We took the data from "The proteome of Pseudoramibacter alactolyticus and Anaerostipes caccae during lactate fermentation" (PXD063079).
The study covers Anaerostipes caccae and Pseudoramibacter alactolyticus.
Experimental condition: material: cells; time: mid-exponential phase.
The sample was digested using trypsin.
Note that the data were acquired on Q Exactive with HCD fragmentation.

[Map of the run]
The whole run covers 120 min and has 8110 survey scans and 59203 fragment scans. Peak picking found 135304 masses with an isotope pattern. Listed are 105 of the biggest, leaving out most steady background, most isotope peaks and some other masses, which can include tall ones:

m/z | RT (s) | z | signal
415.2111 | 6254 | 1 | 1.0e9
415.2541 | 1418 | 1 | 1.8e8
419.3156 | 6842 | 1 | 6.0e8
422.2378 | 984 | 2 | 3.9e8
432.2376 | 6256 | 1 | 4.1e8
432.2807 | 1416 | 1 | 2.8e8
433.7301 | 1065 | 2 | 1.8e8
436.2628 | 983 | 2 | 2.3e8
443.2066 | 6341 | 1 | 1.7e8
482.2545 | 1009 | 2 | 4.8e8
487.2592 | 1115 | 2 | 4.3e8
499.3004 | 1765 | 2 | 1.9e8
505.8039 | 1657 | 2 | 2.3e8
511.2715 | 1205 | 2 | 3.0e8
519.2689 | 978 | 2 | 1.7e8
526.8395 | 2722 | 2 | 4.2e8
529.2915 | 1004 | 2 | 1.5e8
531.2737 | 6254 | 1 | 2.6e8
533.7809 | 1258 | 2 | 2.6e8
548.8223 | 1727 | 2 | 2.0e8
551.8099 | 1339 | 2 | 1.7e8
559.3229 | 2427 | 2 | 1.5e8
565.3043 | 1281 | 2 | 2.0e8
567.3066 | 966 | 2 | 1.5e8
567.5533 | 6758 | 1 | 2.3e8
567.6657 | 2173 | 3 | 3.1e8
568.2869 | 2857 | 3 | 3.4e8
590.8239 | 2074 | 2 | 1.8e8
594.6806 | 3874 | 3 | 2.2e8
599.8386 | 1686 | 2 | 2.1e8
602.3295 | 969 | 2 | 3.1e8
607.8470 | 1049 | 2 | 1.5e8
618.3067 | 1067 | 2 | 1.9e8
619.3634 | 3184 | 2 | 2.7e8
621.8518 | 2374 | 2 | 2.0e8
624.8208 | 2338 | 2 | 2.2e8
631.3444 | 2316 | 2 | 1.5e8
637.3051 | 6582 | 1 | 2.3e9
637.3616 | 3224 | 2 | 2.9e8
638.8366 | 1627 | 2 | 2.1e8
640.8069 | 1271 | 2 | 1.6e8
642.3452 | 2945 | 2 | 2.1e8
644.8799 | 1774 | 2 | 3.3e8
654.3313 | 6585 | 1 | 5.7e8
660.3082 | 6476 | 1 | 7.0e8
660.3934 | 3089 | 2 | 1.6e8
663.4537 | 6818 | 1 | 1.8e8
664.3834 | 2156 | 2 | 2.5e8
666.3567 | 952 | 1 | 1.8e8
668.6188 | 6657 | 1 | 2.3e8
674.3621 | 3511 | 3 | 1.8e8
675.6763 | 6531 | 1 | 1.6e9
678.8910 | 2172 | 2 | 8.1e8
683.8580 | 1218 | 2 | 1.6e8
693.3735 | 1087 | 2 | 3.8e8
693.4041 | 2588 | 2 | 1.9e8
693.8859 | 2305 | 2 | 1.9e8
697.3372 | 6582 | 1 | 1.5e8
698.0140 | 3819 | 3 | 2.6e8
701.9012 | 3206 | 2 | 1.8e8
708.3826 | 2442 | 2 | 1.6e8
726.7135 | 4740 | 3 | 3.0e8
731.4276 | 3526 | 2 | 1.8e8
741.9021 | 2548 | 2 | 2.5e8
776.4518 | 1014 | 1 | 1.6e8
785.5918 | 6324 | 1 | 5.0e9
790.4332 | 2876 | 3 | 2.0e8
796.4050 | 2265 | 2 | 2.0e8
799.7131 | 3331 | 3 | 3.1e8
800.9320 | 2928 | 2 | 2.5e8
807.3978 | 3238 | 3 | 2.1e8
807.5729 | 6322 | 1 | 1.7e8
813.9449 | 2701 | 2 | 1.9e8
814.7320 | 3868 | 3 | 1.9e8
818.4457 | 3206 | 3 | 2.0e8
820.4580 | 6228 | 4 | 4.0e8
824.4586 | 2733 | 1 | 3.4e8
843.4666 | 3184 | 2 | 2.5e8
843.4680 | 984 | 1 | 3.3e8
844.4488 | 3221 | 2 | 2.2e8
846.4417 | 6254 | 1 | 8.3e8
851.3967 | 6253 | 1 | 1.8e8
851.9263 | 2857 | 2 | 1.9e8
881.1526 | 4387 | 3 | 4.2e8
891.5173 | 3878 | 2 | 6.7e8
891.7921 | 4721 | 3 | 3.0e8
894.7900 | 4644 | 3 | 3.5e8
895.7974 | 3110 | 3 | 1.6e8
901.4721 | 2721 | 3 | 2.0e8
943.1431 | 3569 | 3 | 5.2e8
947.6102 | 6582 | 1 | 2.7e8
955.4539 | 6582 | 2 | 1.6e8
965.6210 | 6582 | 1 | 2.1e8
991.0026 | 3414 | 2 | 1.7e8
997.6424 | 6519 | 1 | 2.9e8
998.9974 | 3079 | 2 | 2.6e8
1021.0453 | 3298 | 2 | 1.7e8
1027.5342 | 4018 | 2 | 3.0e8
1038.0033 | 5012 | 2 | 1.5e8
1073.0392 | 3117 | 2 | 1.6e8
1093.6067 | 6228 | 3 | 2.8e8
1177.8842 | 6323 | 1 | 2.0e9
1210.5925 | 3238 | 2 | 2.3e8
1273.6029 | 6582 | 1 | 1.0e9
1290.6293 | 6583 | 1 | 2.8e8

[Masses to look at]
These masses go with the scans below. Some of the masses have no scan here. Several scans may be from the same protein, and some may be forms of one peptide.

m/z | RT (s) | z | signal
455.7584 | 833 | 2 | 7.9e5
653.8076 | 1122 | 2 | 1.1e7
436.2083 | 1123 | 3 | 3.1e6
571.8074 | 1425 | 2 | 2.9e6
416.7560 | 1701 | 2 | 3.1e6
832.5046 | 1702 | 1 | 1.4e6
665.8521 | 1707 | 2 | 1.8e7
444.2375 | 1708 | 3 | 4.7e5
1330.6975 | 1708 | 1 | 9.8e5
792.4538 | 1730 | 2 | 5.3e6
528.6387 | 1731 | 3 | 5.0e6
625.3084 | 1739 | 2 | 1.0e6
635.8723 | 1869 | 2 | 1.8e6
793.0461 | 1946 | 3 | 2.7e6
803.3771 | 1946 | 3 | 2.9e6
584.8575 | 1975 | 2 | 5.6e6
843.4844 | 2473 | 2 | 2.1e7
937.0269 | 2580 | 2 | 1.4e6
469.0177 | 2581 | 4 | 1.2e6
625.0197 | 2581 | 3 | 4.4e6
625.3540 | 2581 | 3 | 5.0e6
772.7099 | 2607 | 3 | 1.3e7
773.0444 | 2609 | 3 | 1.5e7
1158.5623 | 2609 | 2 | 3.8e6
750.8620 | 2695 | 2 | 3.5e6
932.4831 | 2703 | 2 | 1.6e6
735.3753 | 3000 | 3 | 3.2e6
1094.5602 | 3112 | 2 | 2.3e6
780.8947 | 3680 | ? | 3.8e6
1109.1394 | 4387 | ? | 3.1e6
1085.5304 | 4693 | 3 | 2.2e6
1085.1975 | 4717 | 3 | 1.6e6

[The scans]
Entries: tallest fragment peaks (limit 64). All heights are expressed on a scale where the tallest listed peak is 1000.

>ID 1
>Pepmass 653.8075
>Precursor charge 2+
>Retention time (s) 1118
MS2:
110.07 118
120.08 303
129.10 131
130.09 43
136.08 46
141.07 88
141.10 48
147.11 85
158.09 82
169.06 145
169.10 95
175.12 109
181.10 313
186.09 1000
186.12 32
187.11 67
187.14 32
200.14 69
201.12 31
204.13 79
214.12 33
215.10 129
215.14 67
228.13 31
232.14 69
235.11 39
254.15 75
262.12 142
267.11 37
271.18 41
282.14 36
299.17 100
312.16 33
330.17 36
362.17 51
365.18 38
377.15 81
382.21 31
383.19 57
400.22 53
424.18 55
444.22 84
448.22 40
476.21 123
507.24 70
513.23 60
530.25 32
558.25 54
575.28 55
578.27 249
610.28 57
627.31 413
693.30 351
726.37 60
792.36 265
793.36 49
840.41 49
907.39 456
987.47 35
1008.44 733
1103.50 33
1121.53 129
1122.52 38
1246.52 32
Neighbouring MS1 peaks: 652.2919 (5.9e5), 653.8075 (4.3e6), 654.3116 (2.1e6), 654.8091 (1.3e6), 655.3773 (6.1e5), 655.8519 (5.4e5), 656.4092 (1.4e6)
Explained peaks: 175.12: y1 +R, 507.24: y4 +C(+57.02)AT, 578.27: y5 +A, 693.30: y6 +D, 792.36: y7 +V, 907.39: y8 +D, 1008.44: y9 +T, 1121.53: y10 +I, 186.09: b2 +AN, 299.17: b3 +I, 400.22: b4 +T, 1103.50: y10-H2O, 169.06: b2-NH3, 282.14: b3-NH3, 382.21: b4-H2O, 383.19: b4-NH3, 158.09: a2, 271.18: a3, 187.11: internal DV-CO, 187.14: internal IT-CO, 200.14: internal NI-CO, 215.10: internal DV, 215.14: internal IT, 228.13: internal NI, 312.16: internal ITD-H2O, 330.17: internal ITD
Interpretation: ANITDVDAC(+57.02)ATR (99%)
Source protein: PTS system, glucose-like IIB component (HMP0721_1364, E6MH79)

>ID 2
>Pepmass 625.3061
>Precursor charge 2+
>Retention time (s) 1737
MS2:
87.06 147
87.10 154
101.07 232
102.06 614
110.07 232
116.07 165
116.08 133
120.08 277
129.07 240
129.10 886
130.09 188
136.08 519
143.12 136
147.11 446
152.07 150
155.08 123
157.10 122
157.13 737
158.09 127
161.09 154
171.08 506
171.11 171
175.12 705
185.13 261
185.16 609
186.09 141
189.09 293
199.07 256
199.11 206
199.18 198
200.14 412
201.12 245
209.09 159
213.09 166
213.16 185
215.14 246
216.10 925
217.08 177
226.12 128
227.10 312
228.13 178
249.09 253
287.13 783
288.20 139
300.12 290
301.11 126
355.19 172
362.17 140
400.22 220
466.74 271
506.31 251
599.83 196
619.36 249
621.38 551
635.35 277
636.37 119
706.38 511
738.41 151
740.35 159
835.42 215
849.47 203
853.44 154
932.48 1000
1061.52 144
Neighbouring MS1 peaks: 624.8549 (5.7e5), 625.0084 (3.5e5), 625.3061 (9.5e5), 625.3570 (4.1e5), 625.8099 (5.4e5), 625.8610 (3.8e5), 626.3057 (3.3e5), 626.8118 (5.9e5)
Explained peaks: 175.12: y1 +R, 288.20: y2 +L, 506.31: y4 +AF, 635.35: y5 +E, 706.38: y6 +A, 835.42: y7 +E, 932.48: y8 +P, 466.74: y8++, 1061.52: y9 +E, 189.09: b2 +TS, 158.09: y1-NH3, 171.08: b2-H2O, 300.12: b3-H2O, 161.09: a2, 102.06: immonium E, 120.08: immonium F
Interpretation: TSEPEAEAFLR (99%)
Source protein: ACT domain protein (HMP0721_0992, E6MG59)

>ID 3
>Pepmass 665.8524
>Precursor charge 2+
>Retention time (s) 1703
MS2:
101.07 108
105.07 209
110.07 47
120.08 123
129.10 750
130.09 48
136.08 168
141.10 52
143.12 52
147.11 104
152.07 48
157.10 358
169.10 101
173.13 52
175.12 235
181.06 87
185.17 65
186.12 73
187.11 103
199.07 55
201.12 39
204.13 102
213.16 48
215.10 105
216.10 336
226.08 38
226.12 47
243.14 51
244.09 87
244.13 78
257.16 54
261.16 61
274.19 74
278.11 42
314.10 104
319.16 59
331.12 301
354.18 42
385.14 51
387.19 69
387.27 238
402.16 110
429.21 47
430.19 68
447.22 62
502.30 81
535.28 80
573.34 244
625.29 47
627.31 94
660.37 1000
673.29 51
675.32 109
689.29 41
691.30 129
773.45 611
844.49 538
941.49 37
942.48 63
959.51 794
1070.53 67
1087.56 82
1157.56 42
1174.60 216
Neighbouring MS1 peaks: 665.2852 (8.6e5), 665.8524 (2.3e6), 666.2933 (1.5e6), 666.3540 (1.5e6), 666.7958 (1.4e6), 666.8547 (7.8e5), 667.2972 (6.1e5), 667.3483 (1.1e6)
Explained peaks: 175.12: y1 +R, 274.19: y2 +V, 387.27: y3 +I, 502.30: y4 +D, 573.34: y5 +A, 660.37: y6 +S, 773.45: y7 +L, 844.49: y8 +A, 959.51: y9 +D, 1174.60: y11 +SQ, 157.10: b2 +GV, 244.13: b3 +S, 257.16: y2-NH3, 942.48: y9-NH3, 535.28: y10-H2O++, 226.12: b3-H2O, 354.18: b4-H2O, 129.10: a2, 169.10: internal VS-H2O, 173.13: internal LS-CO, 185.17: internal IV-CO, 187.11: internal VS, 201.12: internal LS, 213.16: internal IV, 216.10: internal SQ, 244.09: internal QD, 331.12: internal SQD, 387.19: internal DALS, 402.16: internal SQDA, 430.19: internal VSQD, 101.07: immonium Q
Interpretation: GVSQDALSADIVR (99%)
Source protein: PTS system, glucose-like IIB component (HMP0721_1364, E6MH79)

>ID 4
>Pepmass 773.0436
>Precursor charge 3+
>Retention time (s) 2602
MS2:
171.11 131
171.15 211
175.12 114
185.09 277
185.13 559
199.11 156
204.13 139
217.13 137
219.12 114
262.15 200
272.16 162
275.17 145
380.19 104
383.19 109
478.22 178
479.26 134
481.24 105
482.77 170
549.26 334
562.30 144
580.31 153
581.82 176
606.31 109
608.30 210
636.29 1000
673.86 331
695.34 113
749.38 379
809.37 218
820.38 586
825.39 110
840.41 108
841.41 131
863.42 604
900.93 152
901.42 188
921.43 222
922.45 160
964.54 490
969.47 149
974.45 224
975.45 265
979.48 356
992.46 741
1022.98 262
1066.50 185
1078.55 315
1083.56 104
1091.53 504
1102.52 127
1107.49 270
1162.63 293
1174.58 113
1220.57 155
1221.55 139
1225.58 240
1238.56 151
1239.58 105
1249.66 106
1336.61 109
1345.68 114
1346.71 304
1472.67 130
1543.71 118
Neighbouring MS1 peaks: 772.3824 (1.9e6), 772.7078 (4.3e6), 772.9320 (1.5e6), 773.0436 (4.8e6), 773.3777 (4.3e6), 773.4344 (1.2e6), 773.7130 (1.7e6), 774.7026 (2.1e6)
Explained peaks: 204.13: y2 +GK, 275.17: y3 +A, 479.26: y5 +GF, 608.30: y6 +E, 820.38: y8 +PD, 921.43: y9 +T, 1107.49: y11 +GE, 1220.57: y12 +L, 1472.67: y14 +HD, 1543.71: y15 +A, 900.93: y18++ +TGV, 974.45: y19++ +F, 1022.98: y20++ +P, 1066.50: y21++ +S, 185.13: b2 +IA, 272.16: b3 +S
Interpretation: IASPFTGVAHDLGETPDEGFAGK with an M+1 precursor (99%)
Source protein: PTS system, glucose-like IIB component (HMP0721_1364, E6MH79)

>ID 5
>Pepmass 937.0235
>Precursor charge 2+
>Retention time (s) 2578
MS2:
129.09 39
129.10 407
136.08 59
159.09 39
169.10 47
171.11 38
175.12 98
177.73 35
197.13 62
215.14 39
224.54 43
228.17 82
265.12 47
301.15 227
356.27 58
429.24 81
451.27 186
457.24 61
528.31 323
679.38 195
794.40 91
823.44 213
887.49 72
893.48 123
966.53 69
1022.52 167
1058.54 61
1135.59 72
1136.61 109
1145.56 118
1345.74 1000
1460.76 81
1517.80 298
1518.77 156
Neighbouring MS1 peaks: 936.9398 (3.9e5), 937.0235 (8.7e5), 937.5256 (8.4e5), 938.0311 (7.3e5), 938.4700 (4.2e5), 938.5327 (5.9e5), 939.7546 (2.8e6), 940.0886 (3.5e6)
Explained peaks: 175.12: y1 +R, 451.27: y3 +YL, 679.38: y5 +LD, 893.48: y7 +VD, 1022.52: y8 +E, 1345.74: y11 +PLL, 1460.76: y12 +D, 823.44: y14++ +KG, 887.49: y15++ +K, 228.17: b2 +VK, 356.27: b3 +K, 528.31: b5 +GD, 301.15: internal KGD, 429.24: internal KKGD, 136.08: immonium Y
Interpretation: VKKGDPLLEVDLDYLR (99%)
Source protein: PTS system, glucose-like IIB component (HMP0721_1364, E6MH79)

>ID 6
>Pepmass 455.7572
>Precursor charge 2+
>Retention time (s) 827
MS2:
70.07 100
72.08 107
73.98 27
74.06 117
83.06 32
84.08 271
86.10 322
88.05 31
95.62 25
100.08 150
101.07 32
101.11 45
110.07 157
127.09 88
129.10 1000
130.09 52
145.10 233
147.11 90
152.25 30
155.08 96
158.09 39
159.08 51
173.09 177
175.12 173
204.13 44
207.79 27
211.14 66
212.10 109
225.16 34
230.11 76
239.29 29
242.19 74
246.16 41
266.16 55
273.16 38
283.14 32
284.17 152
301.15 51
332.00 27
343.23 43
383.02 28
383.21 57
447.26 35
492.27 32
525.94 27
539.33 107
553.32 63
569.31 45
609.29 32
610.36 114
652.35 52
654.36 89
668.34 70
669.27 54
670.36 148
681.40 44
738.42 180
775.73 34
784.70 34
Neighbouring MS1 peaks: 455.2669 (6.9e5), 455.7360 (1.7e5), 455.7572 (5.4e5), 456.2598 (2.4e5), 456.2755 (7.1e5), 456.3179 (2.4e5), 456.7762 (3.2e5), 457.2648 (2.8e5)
Explained peaks: 147.11: y1 +K, 284.17: y2 +H, 539.33: y5 +GVV, 681.40: y7 +AA, 738.42: y8 +G, 173.09: b2 +AT, 230.11: b3 +G, 301.15: b4 +A, 129.10: y1-H2O, 130.09: y1-NH3, 266.16: y2-H2O, 155.08: b2-H2O, 212.10: b3-H2O, 283.14: b4-H2O, 145.10: a2, 273.16: a4, 72.08: immonium V, 74.06: immonium T, 84.08: immonium K-NH3, 101.11: immonium K, 110.07: immonium H
Interpretation: ATGAAGVVHK (99%)
Source protein: PTS system, glucose-like IIB component (HMP0721_1364, E6MH79)

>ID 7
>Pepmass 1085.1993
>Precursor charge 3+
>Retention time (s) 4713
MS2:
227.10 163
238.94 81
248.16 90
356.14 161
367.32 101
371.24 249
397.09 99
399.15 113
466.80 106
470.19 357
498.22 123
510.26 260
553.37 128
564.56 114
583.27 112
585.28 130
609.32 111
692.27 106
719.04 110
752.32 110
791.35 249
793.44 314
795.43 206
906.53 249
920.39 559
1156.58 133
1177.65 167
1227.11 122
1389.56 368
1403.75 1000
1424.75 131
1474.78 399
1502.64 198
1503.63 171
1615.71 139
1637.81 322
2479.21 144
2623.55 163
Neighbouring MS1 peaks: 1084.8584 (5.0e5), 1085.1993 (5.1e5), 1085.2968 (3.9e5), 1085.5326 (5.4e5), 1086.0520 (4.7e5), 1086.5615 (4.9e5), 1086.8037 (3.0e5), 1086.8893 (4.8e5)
Explained peaks: 248.16: y2 +TK, 510.26: y4 +FD, 609.32: y5 +V, 793.44: y7 +AL, 906.53: y8 +I, 1177.65: y11 +DGV, 1403.75: y13 +PE, 1474.78: y14 +A, 1637.81: y15 +Y, 692.27: b7, 791.35: b8 +V, 920.39: b9 +E, 1389.56: b13, 1502.64: b14 +I, 1615.71: b15 +L, 227.10: internal EP, 356.14: internal EPE, 399.15: internal PEDG, 470.19: internal PEEN, 583.27: internal PEENI
Interpretation: IMGDGAM(+15.99)VEPEENILYAPEDGVIALVFDTK with an M+1 precursor (55%); alternatively IM(+15.99)GDGAMVEPEENILYAPEDGVIALVFDTK with an M+1 precursor (35%)
Source protein: PTS system, glucose-like IIB component (HMP0721_1364, E6MH79)

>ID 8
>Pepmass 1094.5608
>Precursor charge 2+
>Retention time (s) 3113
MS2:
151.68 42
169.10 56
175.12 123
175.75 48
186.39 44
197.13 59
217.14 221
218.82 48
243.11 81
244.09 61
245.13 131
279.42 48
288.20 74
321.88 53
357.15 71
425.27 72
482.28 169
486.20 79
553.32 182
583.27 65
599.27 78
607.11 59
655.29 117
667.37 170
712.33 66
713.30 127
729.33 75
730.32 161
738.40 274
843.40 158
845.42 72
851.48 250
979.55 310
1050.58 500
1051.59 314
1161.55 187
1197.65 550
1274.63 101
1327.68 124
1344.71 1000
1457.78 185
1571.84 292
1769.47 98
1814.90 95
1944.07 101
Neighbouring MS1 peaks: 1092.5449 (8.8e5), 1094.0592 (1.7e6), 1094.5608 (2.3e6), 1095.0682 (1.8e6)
Explained peaks: 175.12: y1 +R, 288.20: y2 +I, 425.27: y3 +H, 482.28: y4 +G, 553.32: y5 +A, 667.37: y6 +N, 738.40: y7 +A, 851.48: y8 +L, 979.55: y9 +Q, 1050.58: y10 +A, 1197.65: y11 +F, 1344.71: y12 +F, 1457.78: y13 +I, 1571.84: y14 +N, 245.13: b2 +MI, 730.32: b7, 843.40: b8 +I, 1327.68: y12-NH3, 713.30: b7-NH3, 217.14: a2, 243.11: internal QN, 244.09: internal EGG, 357.15: internal GGQN
Interpretation: MIEGGQNIFFAQLANAGHIR with an M+1 precursor (99%)
Source protein: PTS system, glucose-like IIB component (HMP0721_1364, E6MH79)

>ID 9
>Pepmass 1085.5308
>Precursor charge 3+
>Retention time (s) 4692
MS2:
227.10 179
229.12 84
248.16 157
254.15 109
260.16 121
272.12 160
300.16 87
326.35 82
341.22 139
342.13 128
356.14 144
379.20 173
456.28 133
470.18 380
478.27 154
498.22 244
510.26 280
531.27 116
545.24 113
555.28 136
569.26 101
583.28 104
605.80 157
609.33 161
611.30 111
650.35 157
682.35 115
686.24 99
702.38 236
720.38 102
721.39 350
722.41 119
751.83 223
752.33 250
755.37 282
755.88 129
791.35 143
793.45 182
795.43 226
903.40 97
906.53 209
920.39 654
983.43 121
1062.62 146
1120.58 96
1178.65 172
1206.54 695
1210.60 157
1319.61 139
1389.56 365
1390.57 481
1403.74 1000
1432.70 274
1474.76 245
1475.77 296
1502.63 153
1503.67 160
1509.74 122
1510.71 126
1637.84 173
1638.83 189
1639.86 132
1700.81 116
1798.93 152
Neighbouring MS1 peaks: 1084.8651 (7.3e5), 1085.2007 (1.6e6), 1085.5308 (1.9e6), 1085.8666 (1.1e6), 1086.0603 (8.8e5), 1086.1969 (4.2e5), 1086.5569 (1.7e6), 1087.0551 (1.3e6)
Explained peaks: 248.16: y2 +TK, 510.26: y4 +FD, 609.33: y5 +V, 722.41: y6 +L, 793.45: y7 +A, 906.53: y8 +I, 1062.62: y10 +GV, 1403.74: y13 +PED, 702.38: y13++, 1474.76: y14 +A, 1637.84: y15 +Y, 545.24: b6, 791.35: b8 +M(+15.99)V, 920.39: b9 +E, 1389.56: b13, 272.12: internal DGV, 341.22: internal NIL, 342.13: internal PED, 356.14: internal EPE, 498.22: internal PEDGV, 611.30: internal PEDGVI, 1390.57: b13 isotope, 1475.77: y14 isotope
Interpretation: IMGDGAM(+15.99)VEPEENILYAPEDGVIALVFDTK with an M+2 precursor (95%)
Source protein: PTS system, glucose-like IIB component (HMP0721_1364, E6MH79)

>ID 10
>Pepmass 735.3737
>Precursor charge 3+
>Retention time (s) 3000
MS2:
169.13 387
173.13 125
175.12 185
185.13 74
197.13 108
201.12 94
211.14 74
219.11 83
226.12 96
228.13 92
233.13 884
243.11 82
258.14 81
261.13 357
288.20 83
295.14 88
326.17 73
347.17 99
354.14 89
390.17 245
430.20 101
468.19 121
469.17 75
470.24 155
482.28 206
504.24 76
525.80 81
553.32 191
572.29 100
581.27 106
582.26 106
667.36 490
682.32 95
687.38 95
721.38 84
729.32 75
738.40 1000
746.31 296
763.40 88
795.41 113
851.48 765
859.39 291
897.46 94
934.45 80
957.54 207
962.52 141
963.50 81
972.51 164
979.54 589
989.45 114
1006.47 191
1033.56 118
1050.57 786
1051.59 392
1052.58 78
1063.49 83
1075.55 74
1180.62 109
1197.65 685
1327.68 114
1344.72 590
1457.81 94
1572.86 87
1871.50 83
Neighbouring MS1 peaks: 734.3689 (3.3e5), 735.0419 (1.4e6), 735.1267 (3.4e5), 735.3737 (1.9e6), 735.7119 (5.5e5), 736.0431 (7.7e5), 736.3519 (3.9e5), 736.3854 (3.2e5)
Explained peaks: 175.12: y1 +R, 288.20: y2 +I, 482.28: y4 +GH, 553.32: y5 +A, 667.36: y6 +N, 738.40: y7 +A, 851.48: y8 +L, 979.54: y9 +Q, 1050.57: y10 +A, 525.80: y10++, 1197.65: y11 +F, 1344.72: y12 +F, 1457.81: y13 +I, 261.13: b2 +M(+15.99)I, 390.17: b3 +E, 746.31: b7, 859.39: b8 +I, 1006.47: b9 +F, 721.38: y7-NH3, 962.52: y9-NH3, 1033.56: y10-NH3, 1180.62: y11-NH3, 1327.68: y12-NH3, 963.50: y18-NH3++, 197.13: b2-CH4SO, 326.17: b3-CH4SO, 682.32: b7-CH4SO, 989.45: b9-NH3, 233.13: a2, 185.13: internal LA, 219.11: internal FA, 228.13: internal NI, 243.11: internal QN, 295.14: internal FF, 347.17: internal FAQ
Interpretation: M(+15.99)IEGGQNIFFAQLANAGHIR with an M+1 precursor (99%)
Source protein: PTS system, glucose-like IIB component (HMP0721_1364, E6MH79)

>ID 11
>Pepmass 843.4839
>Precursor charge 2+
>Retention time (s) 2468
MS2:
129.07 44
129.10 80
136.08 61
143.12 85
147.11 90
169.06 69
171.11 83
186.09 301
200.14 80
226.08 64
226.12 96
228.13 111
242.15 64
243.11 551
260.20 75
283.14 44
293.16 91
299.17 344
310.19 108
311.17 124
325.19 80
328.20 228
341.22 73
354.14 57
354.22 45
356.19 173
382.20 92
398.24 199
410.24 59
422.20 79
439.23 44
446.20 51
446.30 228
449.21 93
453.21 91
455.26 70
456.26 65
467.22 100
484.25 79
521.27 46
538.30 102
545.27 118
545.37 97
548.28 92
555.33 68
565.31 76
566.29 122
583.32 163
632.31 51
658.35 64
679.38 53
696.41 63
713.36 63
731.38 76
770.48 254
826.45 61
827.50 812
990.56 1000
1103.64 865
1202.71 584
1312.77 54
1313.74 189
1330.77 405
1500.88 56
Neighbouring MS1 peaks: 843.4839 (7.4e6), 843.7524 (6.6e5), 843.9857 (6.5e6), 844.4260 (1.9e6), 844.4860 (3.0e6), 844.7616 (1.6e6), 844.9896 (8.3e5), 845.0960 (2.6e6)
Explained peaks: 147.11: y1 +K, 260.20: y2 +I, 446.30: y4 +SV, 545.37: y5 +V, 770.48: y7 +PQ, 827.50: y8 +G, 990.56: y9 +Y, 1103.64: y10 +I, 1202.71: y11 +V, 1330.77: y12 +Q, 1500.88: y14 +GI, 186.09: b2 +GQ, 243.11: b3 +G, 356.19: b4 +I, 484.25: b5 +Q, 583.32: b6 +V, 696.41: b7 +I, 129.10: y1-H2O, 1312.77: y12-H2O, 1313.74: y12-NH3, 169.06: b2-NH3, 226.08: b3-NH3, 467.22: b5-NH3, 565.31: b6-H2O, 566.29: b6-NH3, 679.38: b7-NH3, 328.20: a4, 456.26: a5, 555.33: a6, 143.12: internal GI-CO, 171.11: internal GI, 200.14: internal QV-CO, 226.12: internal PQ, 228.13: internal QV, 242.15: internal IQ, 283.14: internal GPQ, 299.17: internal QGI, 325.19: internal PQV, 341.22: internal IQV, 398.24: internal GIQV, 446.20: internal YGPQ, 136.08: immonium Y
Interpretation: GQGIQVIYGPQVSVIK (99%)
Source protein: PTS system, glucose-like IIB component (HMP0721_1364, E6MH79)

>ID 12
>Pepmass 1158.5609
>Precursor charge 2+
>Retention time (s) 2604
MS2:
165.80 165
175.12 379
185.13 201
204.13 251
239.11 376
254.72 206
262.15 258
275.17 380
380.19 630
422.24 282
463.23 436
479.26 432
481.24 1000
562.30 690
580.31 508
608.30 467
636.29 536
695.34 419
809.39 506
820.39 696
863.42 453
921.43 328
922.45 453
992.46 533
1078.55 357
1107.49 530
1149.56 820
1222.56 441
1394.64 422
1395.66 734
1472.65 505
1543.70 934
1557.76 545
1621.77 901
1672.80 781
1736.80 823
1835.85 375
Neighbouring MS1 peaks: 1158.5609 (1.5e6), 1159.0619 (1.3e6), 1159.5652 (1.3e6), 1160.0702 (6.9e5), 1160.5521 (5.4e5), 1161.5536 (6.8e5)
Explained peaks: 204.13: y2 +GK, 275.17: y3 +A, 422.24: y4 +F, 479.26: y5 +G, 608.30: y6 +E, 820.39: y8 +PD, 921.43: y9 +T, 1107.49: y11 +GE, 1472.65: y14 +HDL, 1543.70: y15 +A, 185.13: b2 +IA, 1149.56: precursor-H2O++
Interpretation: IASPFTGVAHDLGETPDEGFAGK (99%)
Source protein: PTS system, glucose-like IIB component (HMP0721_1364, E6MH79)

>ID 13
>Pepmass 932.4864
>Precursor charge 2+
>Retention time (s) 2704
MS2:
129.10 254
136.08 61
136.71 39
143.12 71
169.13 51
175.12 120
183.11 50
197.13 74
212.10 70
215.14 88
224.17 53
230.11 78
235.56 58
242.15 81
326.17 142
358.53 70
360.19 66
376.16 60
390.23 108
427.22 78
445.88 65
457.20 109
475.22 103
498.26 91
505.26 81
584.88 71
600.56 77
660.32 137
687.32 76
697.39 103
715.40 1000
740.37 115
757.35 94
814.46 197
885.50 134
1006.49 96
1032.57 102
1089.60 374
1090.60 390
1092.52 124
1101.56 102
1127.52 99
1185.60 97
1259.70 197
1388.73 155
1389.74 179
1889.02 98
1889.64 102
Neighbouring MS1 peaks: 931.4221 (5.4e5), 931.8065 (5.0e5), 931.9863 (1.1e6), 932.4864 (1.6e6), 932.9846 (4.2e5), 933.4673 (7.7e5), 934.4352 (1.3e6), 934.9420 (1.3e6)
Explained peaks: 390.23: y4, 505.26: y5 +D, 715.40: y7 +PI, 814.46: y8 +V, 885.50: y9 +A, 1032.57: y10 +F, 1089.60: y11 +G, 1259.70: y13 +GL, 1388.73: y14 +E, 475.22: b6, 129.10: y1-H2O, 697.39: y7-H2O, 457.20: b6-H2O, 169.13: internal VP-CO, 197.13: internal VP, 427.22: internal PIDT, 498.26: internal PIDTA, 1090.60: y11 isotope, 1389.74: y14 isotope
Interpretation: SSGSGVEGLGFAVPIDTAAK with an M+1 precursor (90%)
Source protein: PDZ/DHR/GLGF domain protein (HMP0721_0577, E6MEZ4)

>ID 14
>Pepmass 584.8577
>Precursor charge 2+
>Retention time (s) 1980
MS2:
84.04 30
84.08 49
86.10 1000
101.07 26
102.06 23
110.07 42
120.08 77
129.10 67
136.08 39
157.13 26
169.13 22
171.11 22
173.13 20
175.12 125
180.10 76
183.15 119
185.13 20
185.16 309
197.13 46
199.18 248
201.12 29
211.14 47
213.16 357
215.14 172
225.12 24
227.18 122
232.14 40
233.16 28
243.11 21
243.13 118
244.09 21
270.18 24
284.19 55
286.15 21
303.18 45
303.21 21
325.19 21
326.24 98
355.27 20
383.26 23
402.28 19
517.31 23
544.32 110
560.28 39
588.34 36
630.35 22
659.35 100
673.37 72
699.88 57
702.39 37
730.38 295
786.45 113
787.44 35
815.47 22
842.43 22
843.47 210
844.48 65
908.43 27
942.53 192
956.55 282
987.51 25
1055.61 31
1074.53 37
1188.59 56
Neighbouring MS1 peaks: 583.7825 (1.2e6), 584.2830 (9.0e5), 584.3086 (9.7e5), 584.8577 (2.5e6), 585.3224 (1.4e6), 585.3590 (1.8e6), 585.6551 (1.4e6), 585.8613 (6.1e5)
Explained peaks: 175.12: y1 +R, 303.18: y2 +Q, 560.28: y4 +QE, 673.37: y5 +I, 786.45: y6 +L, 942.53: y8 +GV, 1055.61: y9 +I, 227.18: b2 +LI, 284.19: b3 +G, 383.26: b4 +V, 286.15: y2-NH3, 199.18: a2, 355.27: a4, 270.18: internal IGV, 326.24: internal VLI, 84.04: immonium E-H2O, 86.10: immonium L/I, 101.07: immonium Q, 102.06: immonium E
Interpretation: LIGVLIQEQR (99%)
Source protein: histidine kinase (HMP0721_1637, E6MIA4)

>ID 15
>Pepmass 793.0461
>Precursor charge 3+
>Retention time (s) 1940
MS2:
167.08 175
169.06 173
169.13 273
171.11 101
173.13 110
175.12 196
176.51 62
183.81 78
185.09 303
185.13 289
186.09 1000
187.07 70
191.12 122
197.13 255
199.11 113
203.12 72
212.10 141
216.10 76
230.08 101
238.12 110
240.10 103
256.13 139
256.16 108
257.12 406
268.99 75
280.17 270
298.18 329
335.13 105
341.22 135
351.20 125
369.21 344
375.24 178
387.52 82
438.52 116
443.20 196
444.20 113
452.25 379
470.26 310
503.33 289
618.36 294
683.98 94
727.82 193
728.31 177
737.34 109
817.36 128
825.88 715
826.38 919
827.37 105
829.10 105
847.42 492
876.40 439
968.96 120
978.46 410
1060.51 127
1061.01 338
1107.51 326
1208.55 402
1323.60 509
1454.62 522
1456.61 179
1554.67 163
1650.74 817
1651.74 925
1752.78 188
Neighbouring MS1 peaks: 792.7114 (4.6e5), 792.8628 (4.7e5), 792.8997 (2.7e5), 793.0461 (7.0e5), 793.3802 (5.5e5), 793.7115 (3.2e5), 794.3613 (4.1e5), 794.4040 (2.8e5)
Explained peaks: 175.12: y1 +R, 375.24: y3 +TV, 503.33: y4 +K, 618.36: y5 +D, 847.42: y7 +ND, 978.46: y8 +M, 1107.51: y9 +E, 1208.55: y10 +T, 1323.60: y11 +D, 1454.62: y12 +M, 727.82: y12++, 1650.74: y14 +PV, 825.88: y14++, 876.40: y15++ +T, 1060.51: y19++, 186.09: b2 +AN, 257.12: b3 +A, 817.36: y14-NH3++, 169.06: b2-NH3, 240.10: b3-NH3, 167.08: internal PS-H2O, 169.13: internal PV-CO, 171.11: internal TP-CO, 185.09: internal PS, 185.13: internal LA, 197.13: internal PV, 199.11: internal TP, 230.08: internal ND, 238.12: internal APS-H2O, 256.13: internal APS, 280.17: internal PSL-H2O, 298.18: internal PSL, 369.21: internal APSL, 443.20: internal PVMD, 470.26: internal PSLAT, 826.38: y14++ isotope, 1061.01: y19++ isotope, 1651.74: y14 isotope
Interpretation: ANAPSLATPVMDTEMNDDKTVR with an M+1 precursor (99%)
Source protein: PTS system, glucose-like IIB component (HMP0721_1364, E6MH79)

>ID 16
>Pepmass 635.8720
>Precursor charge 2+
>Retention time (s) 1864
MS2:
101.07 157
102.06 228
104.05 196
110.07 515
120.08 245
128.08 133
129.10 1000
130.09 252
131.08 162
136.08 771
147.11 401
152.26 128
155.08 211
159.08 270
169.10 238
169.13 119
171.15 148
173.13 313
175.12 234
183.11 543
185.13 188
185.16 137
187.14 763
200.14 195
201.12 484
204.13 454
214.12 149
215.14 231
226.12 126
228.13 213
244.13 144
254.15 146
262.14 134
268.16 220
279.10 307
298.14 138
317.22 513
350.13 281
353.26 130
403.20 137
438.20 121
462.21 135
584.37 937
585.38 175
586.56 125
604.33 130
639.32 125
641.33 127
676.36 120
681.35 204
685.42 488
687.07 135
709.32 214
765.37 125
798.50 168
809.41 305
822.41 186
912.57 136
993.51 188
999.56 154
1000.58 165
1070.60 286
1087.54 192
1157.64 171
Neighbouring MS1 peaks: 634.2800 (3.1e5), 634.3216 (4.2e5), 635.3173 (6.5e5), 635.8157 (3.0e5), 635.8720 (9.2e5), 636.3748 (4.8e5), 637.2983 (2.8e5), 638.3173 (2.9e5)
Explained peaks: 147.11: y1 +K, 204.13: y2 +G, 317.22: y3 +I, 584.37: y6 +PAV, 685.42: y7 +T, 798.50: y8 +L, 912.57: y9 +N, 1070.60: y11 +AS, 1157.64: y12 +S, 201.12: b2 +IS, 129.10: y1-H2O, 130.09: y1-NH3, 183.11: b2-H2O, 254.15: b3-H2O, 173.13: a2, 268.16: internal PAV
Interpretation: ISASNLTPAVIGK (99%)
Source protein: PDZ/DHR/GLGF domain protein (HMP0721_0577, E6MEZ4)

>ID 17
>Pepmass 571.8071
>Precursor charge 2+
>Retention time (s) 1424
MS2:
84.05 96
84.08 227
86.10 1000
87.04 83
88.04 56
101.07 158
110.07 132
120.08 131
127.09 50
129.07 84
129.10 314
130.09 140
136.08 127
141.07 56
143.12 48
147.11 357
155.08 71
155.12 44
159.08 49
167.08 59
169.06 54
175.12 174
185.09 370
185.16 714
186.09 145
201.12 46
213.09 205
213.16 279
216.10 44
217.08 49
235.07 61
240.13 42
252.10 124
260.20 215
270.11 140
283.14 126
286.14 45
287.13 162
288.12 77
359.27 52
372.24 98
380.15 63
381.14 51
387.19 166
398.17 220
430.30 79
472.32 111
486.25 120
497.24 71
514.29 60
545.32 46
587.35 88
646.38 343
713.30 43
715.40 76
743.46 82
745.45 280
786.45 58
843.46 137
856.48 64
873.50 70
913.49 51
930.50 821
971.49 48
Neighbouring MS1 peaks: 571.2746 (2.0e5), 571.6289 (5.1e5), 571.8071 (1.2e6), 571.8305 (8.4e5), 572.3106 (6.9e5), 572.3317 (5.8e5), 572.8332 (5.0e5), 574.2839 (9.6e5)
Explained peaks: 147.11: y1 +K, 260.20: y2 +L, 359.27: y3 +V, 430.30: y4 +A, 545.32: y5 +D, 646.38: y6 +T, 745.45: y7 +V, 873.50: y8 +Q, 514.29: y10++ +PG, 213.09: b2 +DP, 270.11: b3 +G, 398.17: b4 +Q, 497.24: b5 +V, 713.30: b7 +TD, 129.10: y1-H2O, 130.09: y1-NH3, 856.48: y8-NH3, 913.49: y9-NH3, 252.10: b3-H2O, 380.15: b4-H2O, 381.14: b4-NH3, 88.04: a1, 185.09: a2, 127.09: internal PG-CO, 155.08: internal PG, 186.09: internal GQ, 201.12: internal VT, 217.08: internal TD, 283.14: internal PGQ, 286.14: internal DAV, 288.12: internal TDA, 387.19: internal VTDA, 84.05: immonium Q-NH3, 84.08: immonium K-NH3, 86.10: immonium L/I, 101.07: immonium Q
Interpretation: DPGQVTDAVLK (99%)
Source protein: PTS system, glucose-like IIB component (HMP0721_1364, E6MH79)
Likely co-fragmented peptide: LVSGAQDALIR, charge 2, m/z 571.83; its peaks: 175.12: y1, 213.16: b2, 472.32: y4, 587.35: y5, 715.40: y6, 786.45: y7, 930.50: y9

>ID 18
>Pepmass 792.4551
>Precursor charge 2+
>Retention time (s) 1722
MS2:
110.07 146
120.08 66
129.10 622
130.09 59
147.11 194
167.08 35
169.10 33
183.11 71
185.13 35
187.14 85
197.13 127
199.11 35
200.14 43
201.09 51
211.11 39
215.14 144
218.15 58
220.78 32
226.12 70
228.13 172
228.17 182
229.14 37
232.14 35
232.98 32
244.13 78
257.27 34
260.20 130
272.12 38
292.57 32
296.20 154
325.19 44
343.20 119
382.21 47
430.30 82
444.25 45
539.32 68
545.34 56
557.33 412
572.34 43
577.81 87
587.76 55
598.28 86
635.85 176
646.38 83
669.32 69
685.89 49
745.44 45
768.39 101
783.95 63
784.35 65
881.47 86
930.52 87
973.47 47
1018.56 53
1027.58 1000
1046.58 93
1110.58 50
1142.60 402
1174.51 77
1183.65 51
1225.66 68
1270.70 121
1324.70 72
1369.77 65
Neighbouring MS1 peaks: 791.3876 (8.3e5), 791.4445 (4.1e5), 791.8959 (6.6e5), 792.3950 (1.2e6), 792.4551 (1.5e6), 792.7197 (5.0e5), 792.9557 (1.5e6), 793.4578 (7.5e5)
Against scan 17, the neutral mass is about 441.30 Da heavier. The peaks in common include that scan's y1, y2, y4, y5, y6 and y7.
Explained peaks: 147.11: y1 +K, 260.20: y2 +L, 430.30: y4 +AV, 545.34: y5 +D, 646.38: y6 +T, 745.44: y7 +V, 930.52: y9 +GQ, 1027.58: y10 +P, 1142.60: y11 +D, 1270.70: y12 +K, 635.85: y12++, 1369.77: y13 +V, 215.14: b2 +IT, 557.33: b5 +VKD, 577.81: b11++, 1225.66: b12 +A, 1324.70: b13 +V, 129.10: y1-H2O, 130.09: y1-NH3, 197.13: b2-H2O, 296.20: b3-H2O, 539.32: b5-H2O, 187.14: a2, 783.95: precursor-NH3++, 200.14: internal QV-CO, 228.13: internal QV, 228.17: internal VK, 244.13: internal KD, 343.20: internal VKD, 382.21: internal PGQV, 444.25: internal TVKD, 598.28: internal PGQVTD, 229.14: internal QV isotope
Interpretation: ITVKDPGQVTDAVLK (99%)
Source protein: PTS system, glucose-like IIB component (HMP0721_1364, E6MH79)

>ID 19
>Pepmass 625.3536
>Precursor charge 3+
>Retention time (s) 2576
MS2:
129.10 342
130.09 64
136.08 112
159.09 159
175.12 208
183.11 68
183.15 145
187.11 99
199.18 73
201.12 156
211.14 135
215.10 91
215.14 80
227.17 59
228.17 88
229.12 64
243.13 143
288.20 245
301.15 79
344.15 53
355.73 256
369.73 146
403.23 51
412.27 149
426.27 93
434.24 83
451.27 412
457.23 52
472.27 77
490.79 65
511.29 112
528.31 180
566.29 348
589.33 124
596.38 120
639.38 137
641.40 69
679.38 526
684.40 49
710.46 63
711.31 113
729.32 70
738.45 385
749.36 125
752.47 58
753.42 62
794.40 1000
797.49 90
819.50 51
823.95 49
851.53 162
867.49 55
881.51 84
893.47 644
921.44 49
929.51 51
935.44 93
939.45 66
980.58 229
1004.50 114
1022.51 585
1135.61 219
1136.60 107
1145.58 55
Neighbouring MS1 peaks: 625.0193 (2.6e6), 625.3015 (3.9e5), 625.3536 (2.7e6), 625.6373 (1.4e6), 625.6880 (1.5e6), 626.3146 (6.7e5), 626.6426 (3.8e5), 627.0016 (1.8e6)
Explained peaks: 175.12: y1 +R, 288.20: y2 +L, 451.27: y3 +Y, 566.29: y4 +D, 679.38: y5 +L, 794.40: y6 +D, 893.47: y7 +V, 1022.51: y8 +E, 1135.61: y9 +L, 228.17: b2 +VK, 528.31: b5 +KGD, 738.45: b7 +PL, 369.73: b7++, 851.53: b8 +L, 426.27: b8++, 980.58: b9 +E, 490.79: b9++, 434.24: y3-NH3, 1004.50: y8-H2O, 211.14: b2-NH3, 511.29: b5-NH3, 710.46: a7, 187.11: internal VD-CO, 199.18: internal LL-CO, 201.12: internal EV-CO, 215.10: internal VD, 215.14: internal LE-CO, 227.17: internal LL, 229.12: internal EV, 243.13: internal LE, 301.15: internal KGD, 344.15: internal EVD, 136.08: immonium Y
Interpretation: VKKGDPLLEVDLDYLR with an M+1 precursor (99%)
Source protein: PTS system, glucose-like IIB component (HMP0721_1364, E6MH79)

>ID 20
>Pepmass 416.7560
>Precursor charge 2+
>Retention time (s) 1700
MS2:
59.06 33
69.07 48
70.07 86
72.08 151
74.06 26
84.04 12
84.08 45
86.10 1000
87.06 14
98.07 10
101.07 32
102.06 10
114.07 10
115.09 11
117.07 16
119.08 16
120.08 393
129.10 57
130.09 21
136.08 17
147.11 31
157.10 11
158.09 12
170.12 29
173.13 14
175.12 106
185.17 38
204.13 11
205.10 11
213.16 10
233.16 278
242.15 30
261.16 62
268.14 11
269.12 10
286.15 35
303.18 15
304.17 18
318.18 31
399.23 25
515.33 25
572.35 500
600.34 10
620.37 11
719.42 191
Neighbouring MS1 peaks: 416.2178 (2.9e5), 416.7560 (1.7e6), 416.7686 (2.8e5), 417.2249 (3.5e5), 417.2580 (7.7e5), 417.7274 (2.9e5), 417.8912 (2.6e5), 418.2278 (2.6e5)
Explained peaks: 175.12: y1 +R, 303.18: y2 +Q, 515.33: y4 +VL, 572.35: y5 +G, 719.42: y6 +F, 261.16: b2 +IF, 318.18: b3 +G, 158.09: y1-NH3, 286.15: y2-NH3, 399.23: b4-H2O, 233.16: a2, 129.10: internal GV-CO, 157.10: internal GV, 185.17: internal VL-CO, 205.10: internal FG, 213.16: internal VL, 242.15: internal LQ, 304.17: internal FGV, 72.08: immonium V, 84.04: immonium Q-NH3, 86.10: immonium L/I, 101.07: immonium Q, 120.08: immonium F
Interpretation: IFGVLQR (90%)
Source protein: PTS system, glucose-like IIB component (HMP0721_1364, E6MH79)

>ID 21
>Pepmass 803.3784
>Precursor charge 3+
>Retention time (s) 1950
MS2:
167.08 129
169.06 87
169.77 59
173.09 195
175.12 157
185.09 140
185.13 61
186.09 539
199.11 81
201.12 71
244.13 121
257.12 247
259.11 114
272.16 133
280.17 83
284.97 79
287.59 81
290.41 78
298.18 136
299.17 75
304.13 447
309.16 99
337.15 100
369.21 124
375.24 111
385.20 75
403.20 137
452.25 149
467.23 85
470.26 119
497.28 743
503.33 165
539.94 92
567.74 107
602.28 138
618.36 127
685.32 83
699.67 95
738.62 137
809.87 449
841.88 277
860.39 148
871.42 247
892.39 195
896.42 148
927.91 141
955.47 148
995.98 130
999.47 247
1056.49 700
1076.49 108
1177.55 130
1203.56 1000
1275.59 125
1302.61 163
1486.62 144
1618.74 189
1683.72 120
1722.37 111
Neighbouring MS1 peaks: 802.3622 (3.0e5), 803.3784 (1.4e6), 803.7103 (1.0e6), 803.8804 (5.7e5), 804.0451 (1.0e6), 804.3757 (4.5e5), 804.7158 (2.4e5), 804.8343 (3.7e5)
Explained peaks: 175.12: y1 +R, 375.24: y3 +TV, 503.33: y4 +K, 618.36: y5 +D, 1486.62: y12, 841.88: y14++ +PV, 892.39: y15++ +T, 927.91: y16++ +A, 1076.49: y19++ +PSL, 186.09: b2 +AN, 257.12: b3 +A, 1618.74: y14-CH4SO, 809.87: y14-CH4SO++, 860.39: y15-CH4SO++, 169.06: b2-NH3, 337.15: b4-NH3, 272.16: internal SLA, 280.17: internal PSL-H2O, 298.18: internal PSL, 369.21: internal APSL, 470.26: internal PSLAT
Interpretation: ANAPSLATPVM(+15.99)DTEM(+15.99)NDDKTVR (90%)
Source protein: PTS system, glucose-like IIB component (HMP0721_1364, E6MH79)
Likely co-fragmented peptide: TAMVFGQMNEPPGAR, charge 2, m/z 803.38; its peaks: 173.09: b2, 304.13: b3, 403.20: b4, 497.28: y5, 999.47: y9, 1056.49: y10, 1203.56: y11

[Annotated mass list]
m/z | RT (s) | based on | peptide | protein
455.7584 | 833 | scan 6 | ATGAAGVVHK | PTS system, glucose-like IIB component (E6MH79)
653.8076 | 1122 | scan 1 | ANITDVDAC(+57.02)ATR | PTS system, glucose-like IIB component (E6MH79)
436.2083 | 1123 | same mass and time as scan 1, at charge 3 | ANITDVDAC(+57.02)ATR | PTS system, glucose-like IIB component (E6MH79)
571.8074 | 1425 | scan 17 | DPGQVTDAVLK | PTS system, glucose-like IIB component (E6MH79)
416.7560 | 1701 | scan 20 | IFGVLQR | PTS system, glucose-like IIB component (E6MH79)
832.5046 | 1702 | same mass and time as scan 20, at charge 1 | IFGVLQR | PTS system, glucose-like IIB component (E6MH79)
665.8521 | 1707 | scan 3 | GVSQDALSADIVR | PTS system, glucose-like IIB component (E6MH79)
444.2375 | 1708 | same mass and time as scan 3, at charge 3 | GVSQDALSADIVR | PTS system, glucose-like IIB component (E6MH79)
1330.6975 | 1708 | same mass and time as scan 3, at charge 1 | GVSQDALSADIVR | PTS system, glucose-like IIB component (E6MH79)
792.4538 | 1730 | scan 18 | ITVKDPGQVTDAVLK | PTS system, glucose-like IIB component (E6MH79)
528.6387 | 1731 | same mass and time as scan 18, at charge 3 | ITVKDPGQVTDAVLK | PTS system, glucose-like IIB component (E6MH79)
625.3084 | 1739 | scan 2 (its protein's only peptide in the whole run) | TSEPEAEAFLR | ACT domain protein (E6MG59) (rests on one peptide)
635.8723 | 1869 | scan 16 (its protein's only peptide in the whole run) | ISASNLTPAVIGK | PDZ/DHR/GLGF domain protein (E6MEZ4) (rests on one peptide)
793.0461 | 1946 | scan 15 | ANAPSLATPVMDTEMNDDKTVR with an M+1 precursor | PTS system, glucose-like IIB component (E6MH79)
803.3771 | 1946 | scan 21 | ANAPSLATPVM(+15.99)DTEM(+15.99)NDDKTVR | PTS system, glucose-like IIB component (E6MH79)
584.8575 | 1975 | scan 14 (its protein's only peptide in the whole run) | LIGVLIQEQR | histidine kinase (E6MIA4) (rests on one peptide)
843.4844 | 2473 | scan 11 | GQGIQVIYGPQVSVIK | PTS system, glucose-like IIB component (E6MH79)
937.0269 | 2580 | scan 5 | VKKGDPLLEVDLDYLR | PTS system, glucose-like IIB component (E6MH79)
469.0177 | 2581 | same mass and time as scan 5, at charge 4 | VKKGDPLLEVDLDYLR | PTS system, glucose-like IIB component (E6MH79)
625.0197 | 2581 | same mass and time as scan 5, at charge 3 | VKKGDPLLEVDLDYLR | PTS system, glucose-like IIB component (E6MH79)
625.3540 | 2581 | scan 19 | VKKGDPLLEVDLDYLR with an M+1 precursor | PTS system, glucose-like IIB component (E6MH79)
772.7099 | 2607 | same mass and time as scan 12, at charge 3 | IASPFTGVAHDLGETPDEGFAGK | PTS system, glucose-like IIB component (E6MH79)
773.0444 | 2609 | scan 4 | IASPFTGVAHDLGETPDEGFAGK with an M+1 precursor | PTS system, glucose-like IIB component (E6MH79)
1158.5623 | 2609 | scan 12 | IASPFTGVAHDLGETPDEGFAGK | PTS system, glucose-like IIB component (E6MH79)
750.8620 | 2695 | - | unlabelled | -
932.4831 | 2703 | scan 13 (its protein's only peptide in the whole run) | SSGSGVEGLGFAVPIDTAAK with an M+1 precursor | PDZ/DHR/GLGF domain protein (E6MEZ4) (rests on one peptide)
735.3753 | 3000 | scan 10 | M(+15.99)IEGGQNIFFAQLANAGHIR with an M+1 precursor | PTS system, glucose-like IIB component (E6MH79)
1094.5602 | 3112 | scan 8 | MIEGGQNIFFAQLANAGHIR with an M+1 precursor | PTS system, glucose-like IIB component (E6MH79)
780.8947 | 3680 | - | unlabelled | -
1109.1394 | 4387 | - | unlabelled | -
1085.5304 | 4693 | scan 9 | IMGDGAM(+15.99)VEPEENILYAPEDGVIALVFDTK with an M+2 precursor | PTS system, glucose-like IIB component (E6MH79)
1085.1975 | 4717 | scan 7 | IMGDGAM(+15.99)VEPEENILYAPEDGVIALVFDTK with an M+1 precursor (site uncertain) | PTS system, glucose-like IIB component (E6MH79)

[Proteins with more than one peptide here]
- Scans 1, 3, 4, 5, 6, 7, 8, 9, 10, 11, 12, 15, 17, 18, 19, 20 and 21: 12 peptides of PTS system, glucose-like IIB component (HMP0721_1364, E6MH79). These scans cover residues 5-11, 264-283, 462-474, 480-491, 494-534, 581-633 and 672-709 of its 734 residues.
- Scans 13 and 16: 2 peptides of PDZ/DHR/GLGF domain protein (HMP0721_0577, E6MEZ4). These scans cover residues 187-199 and 275-294 of its 433 residues.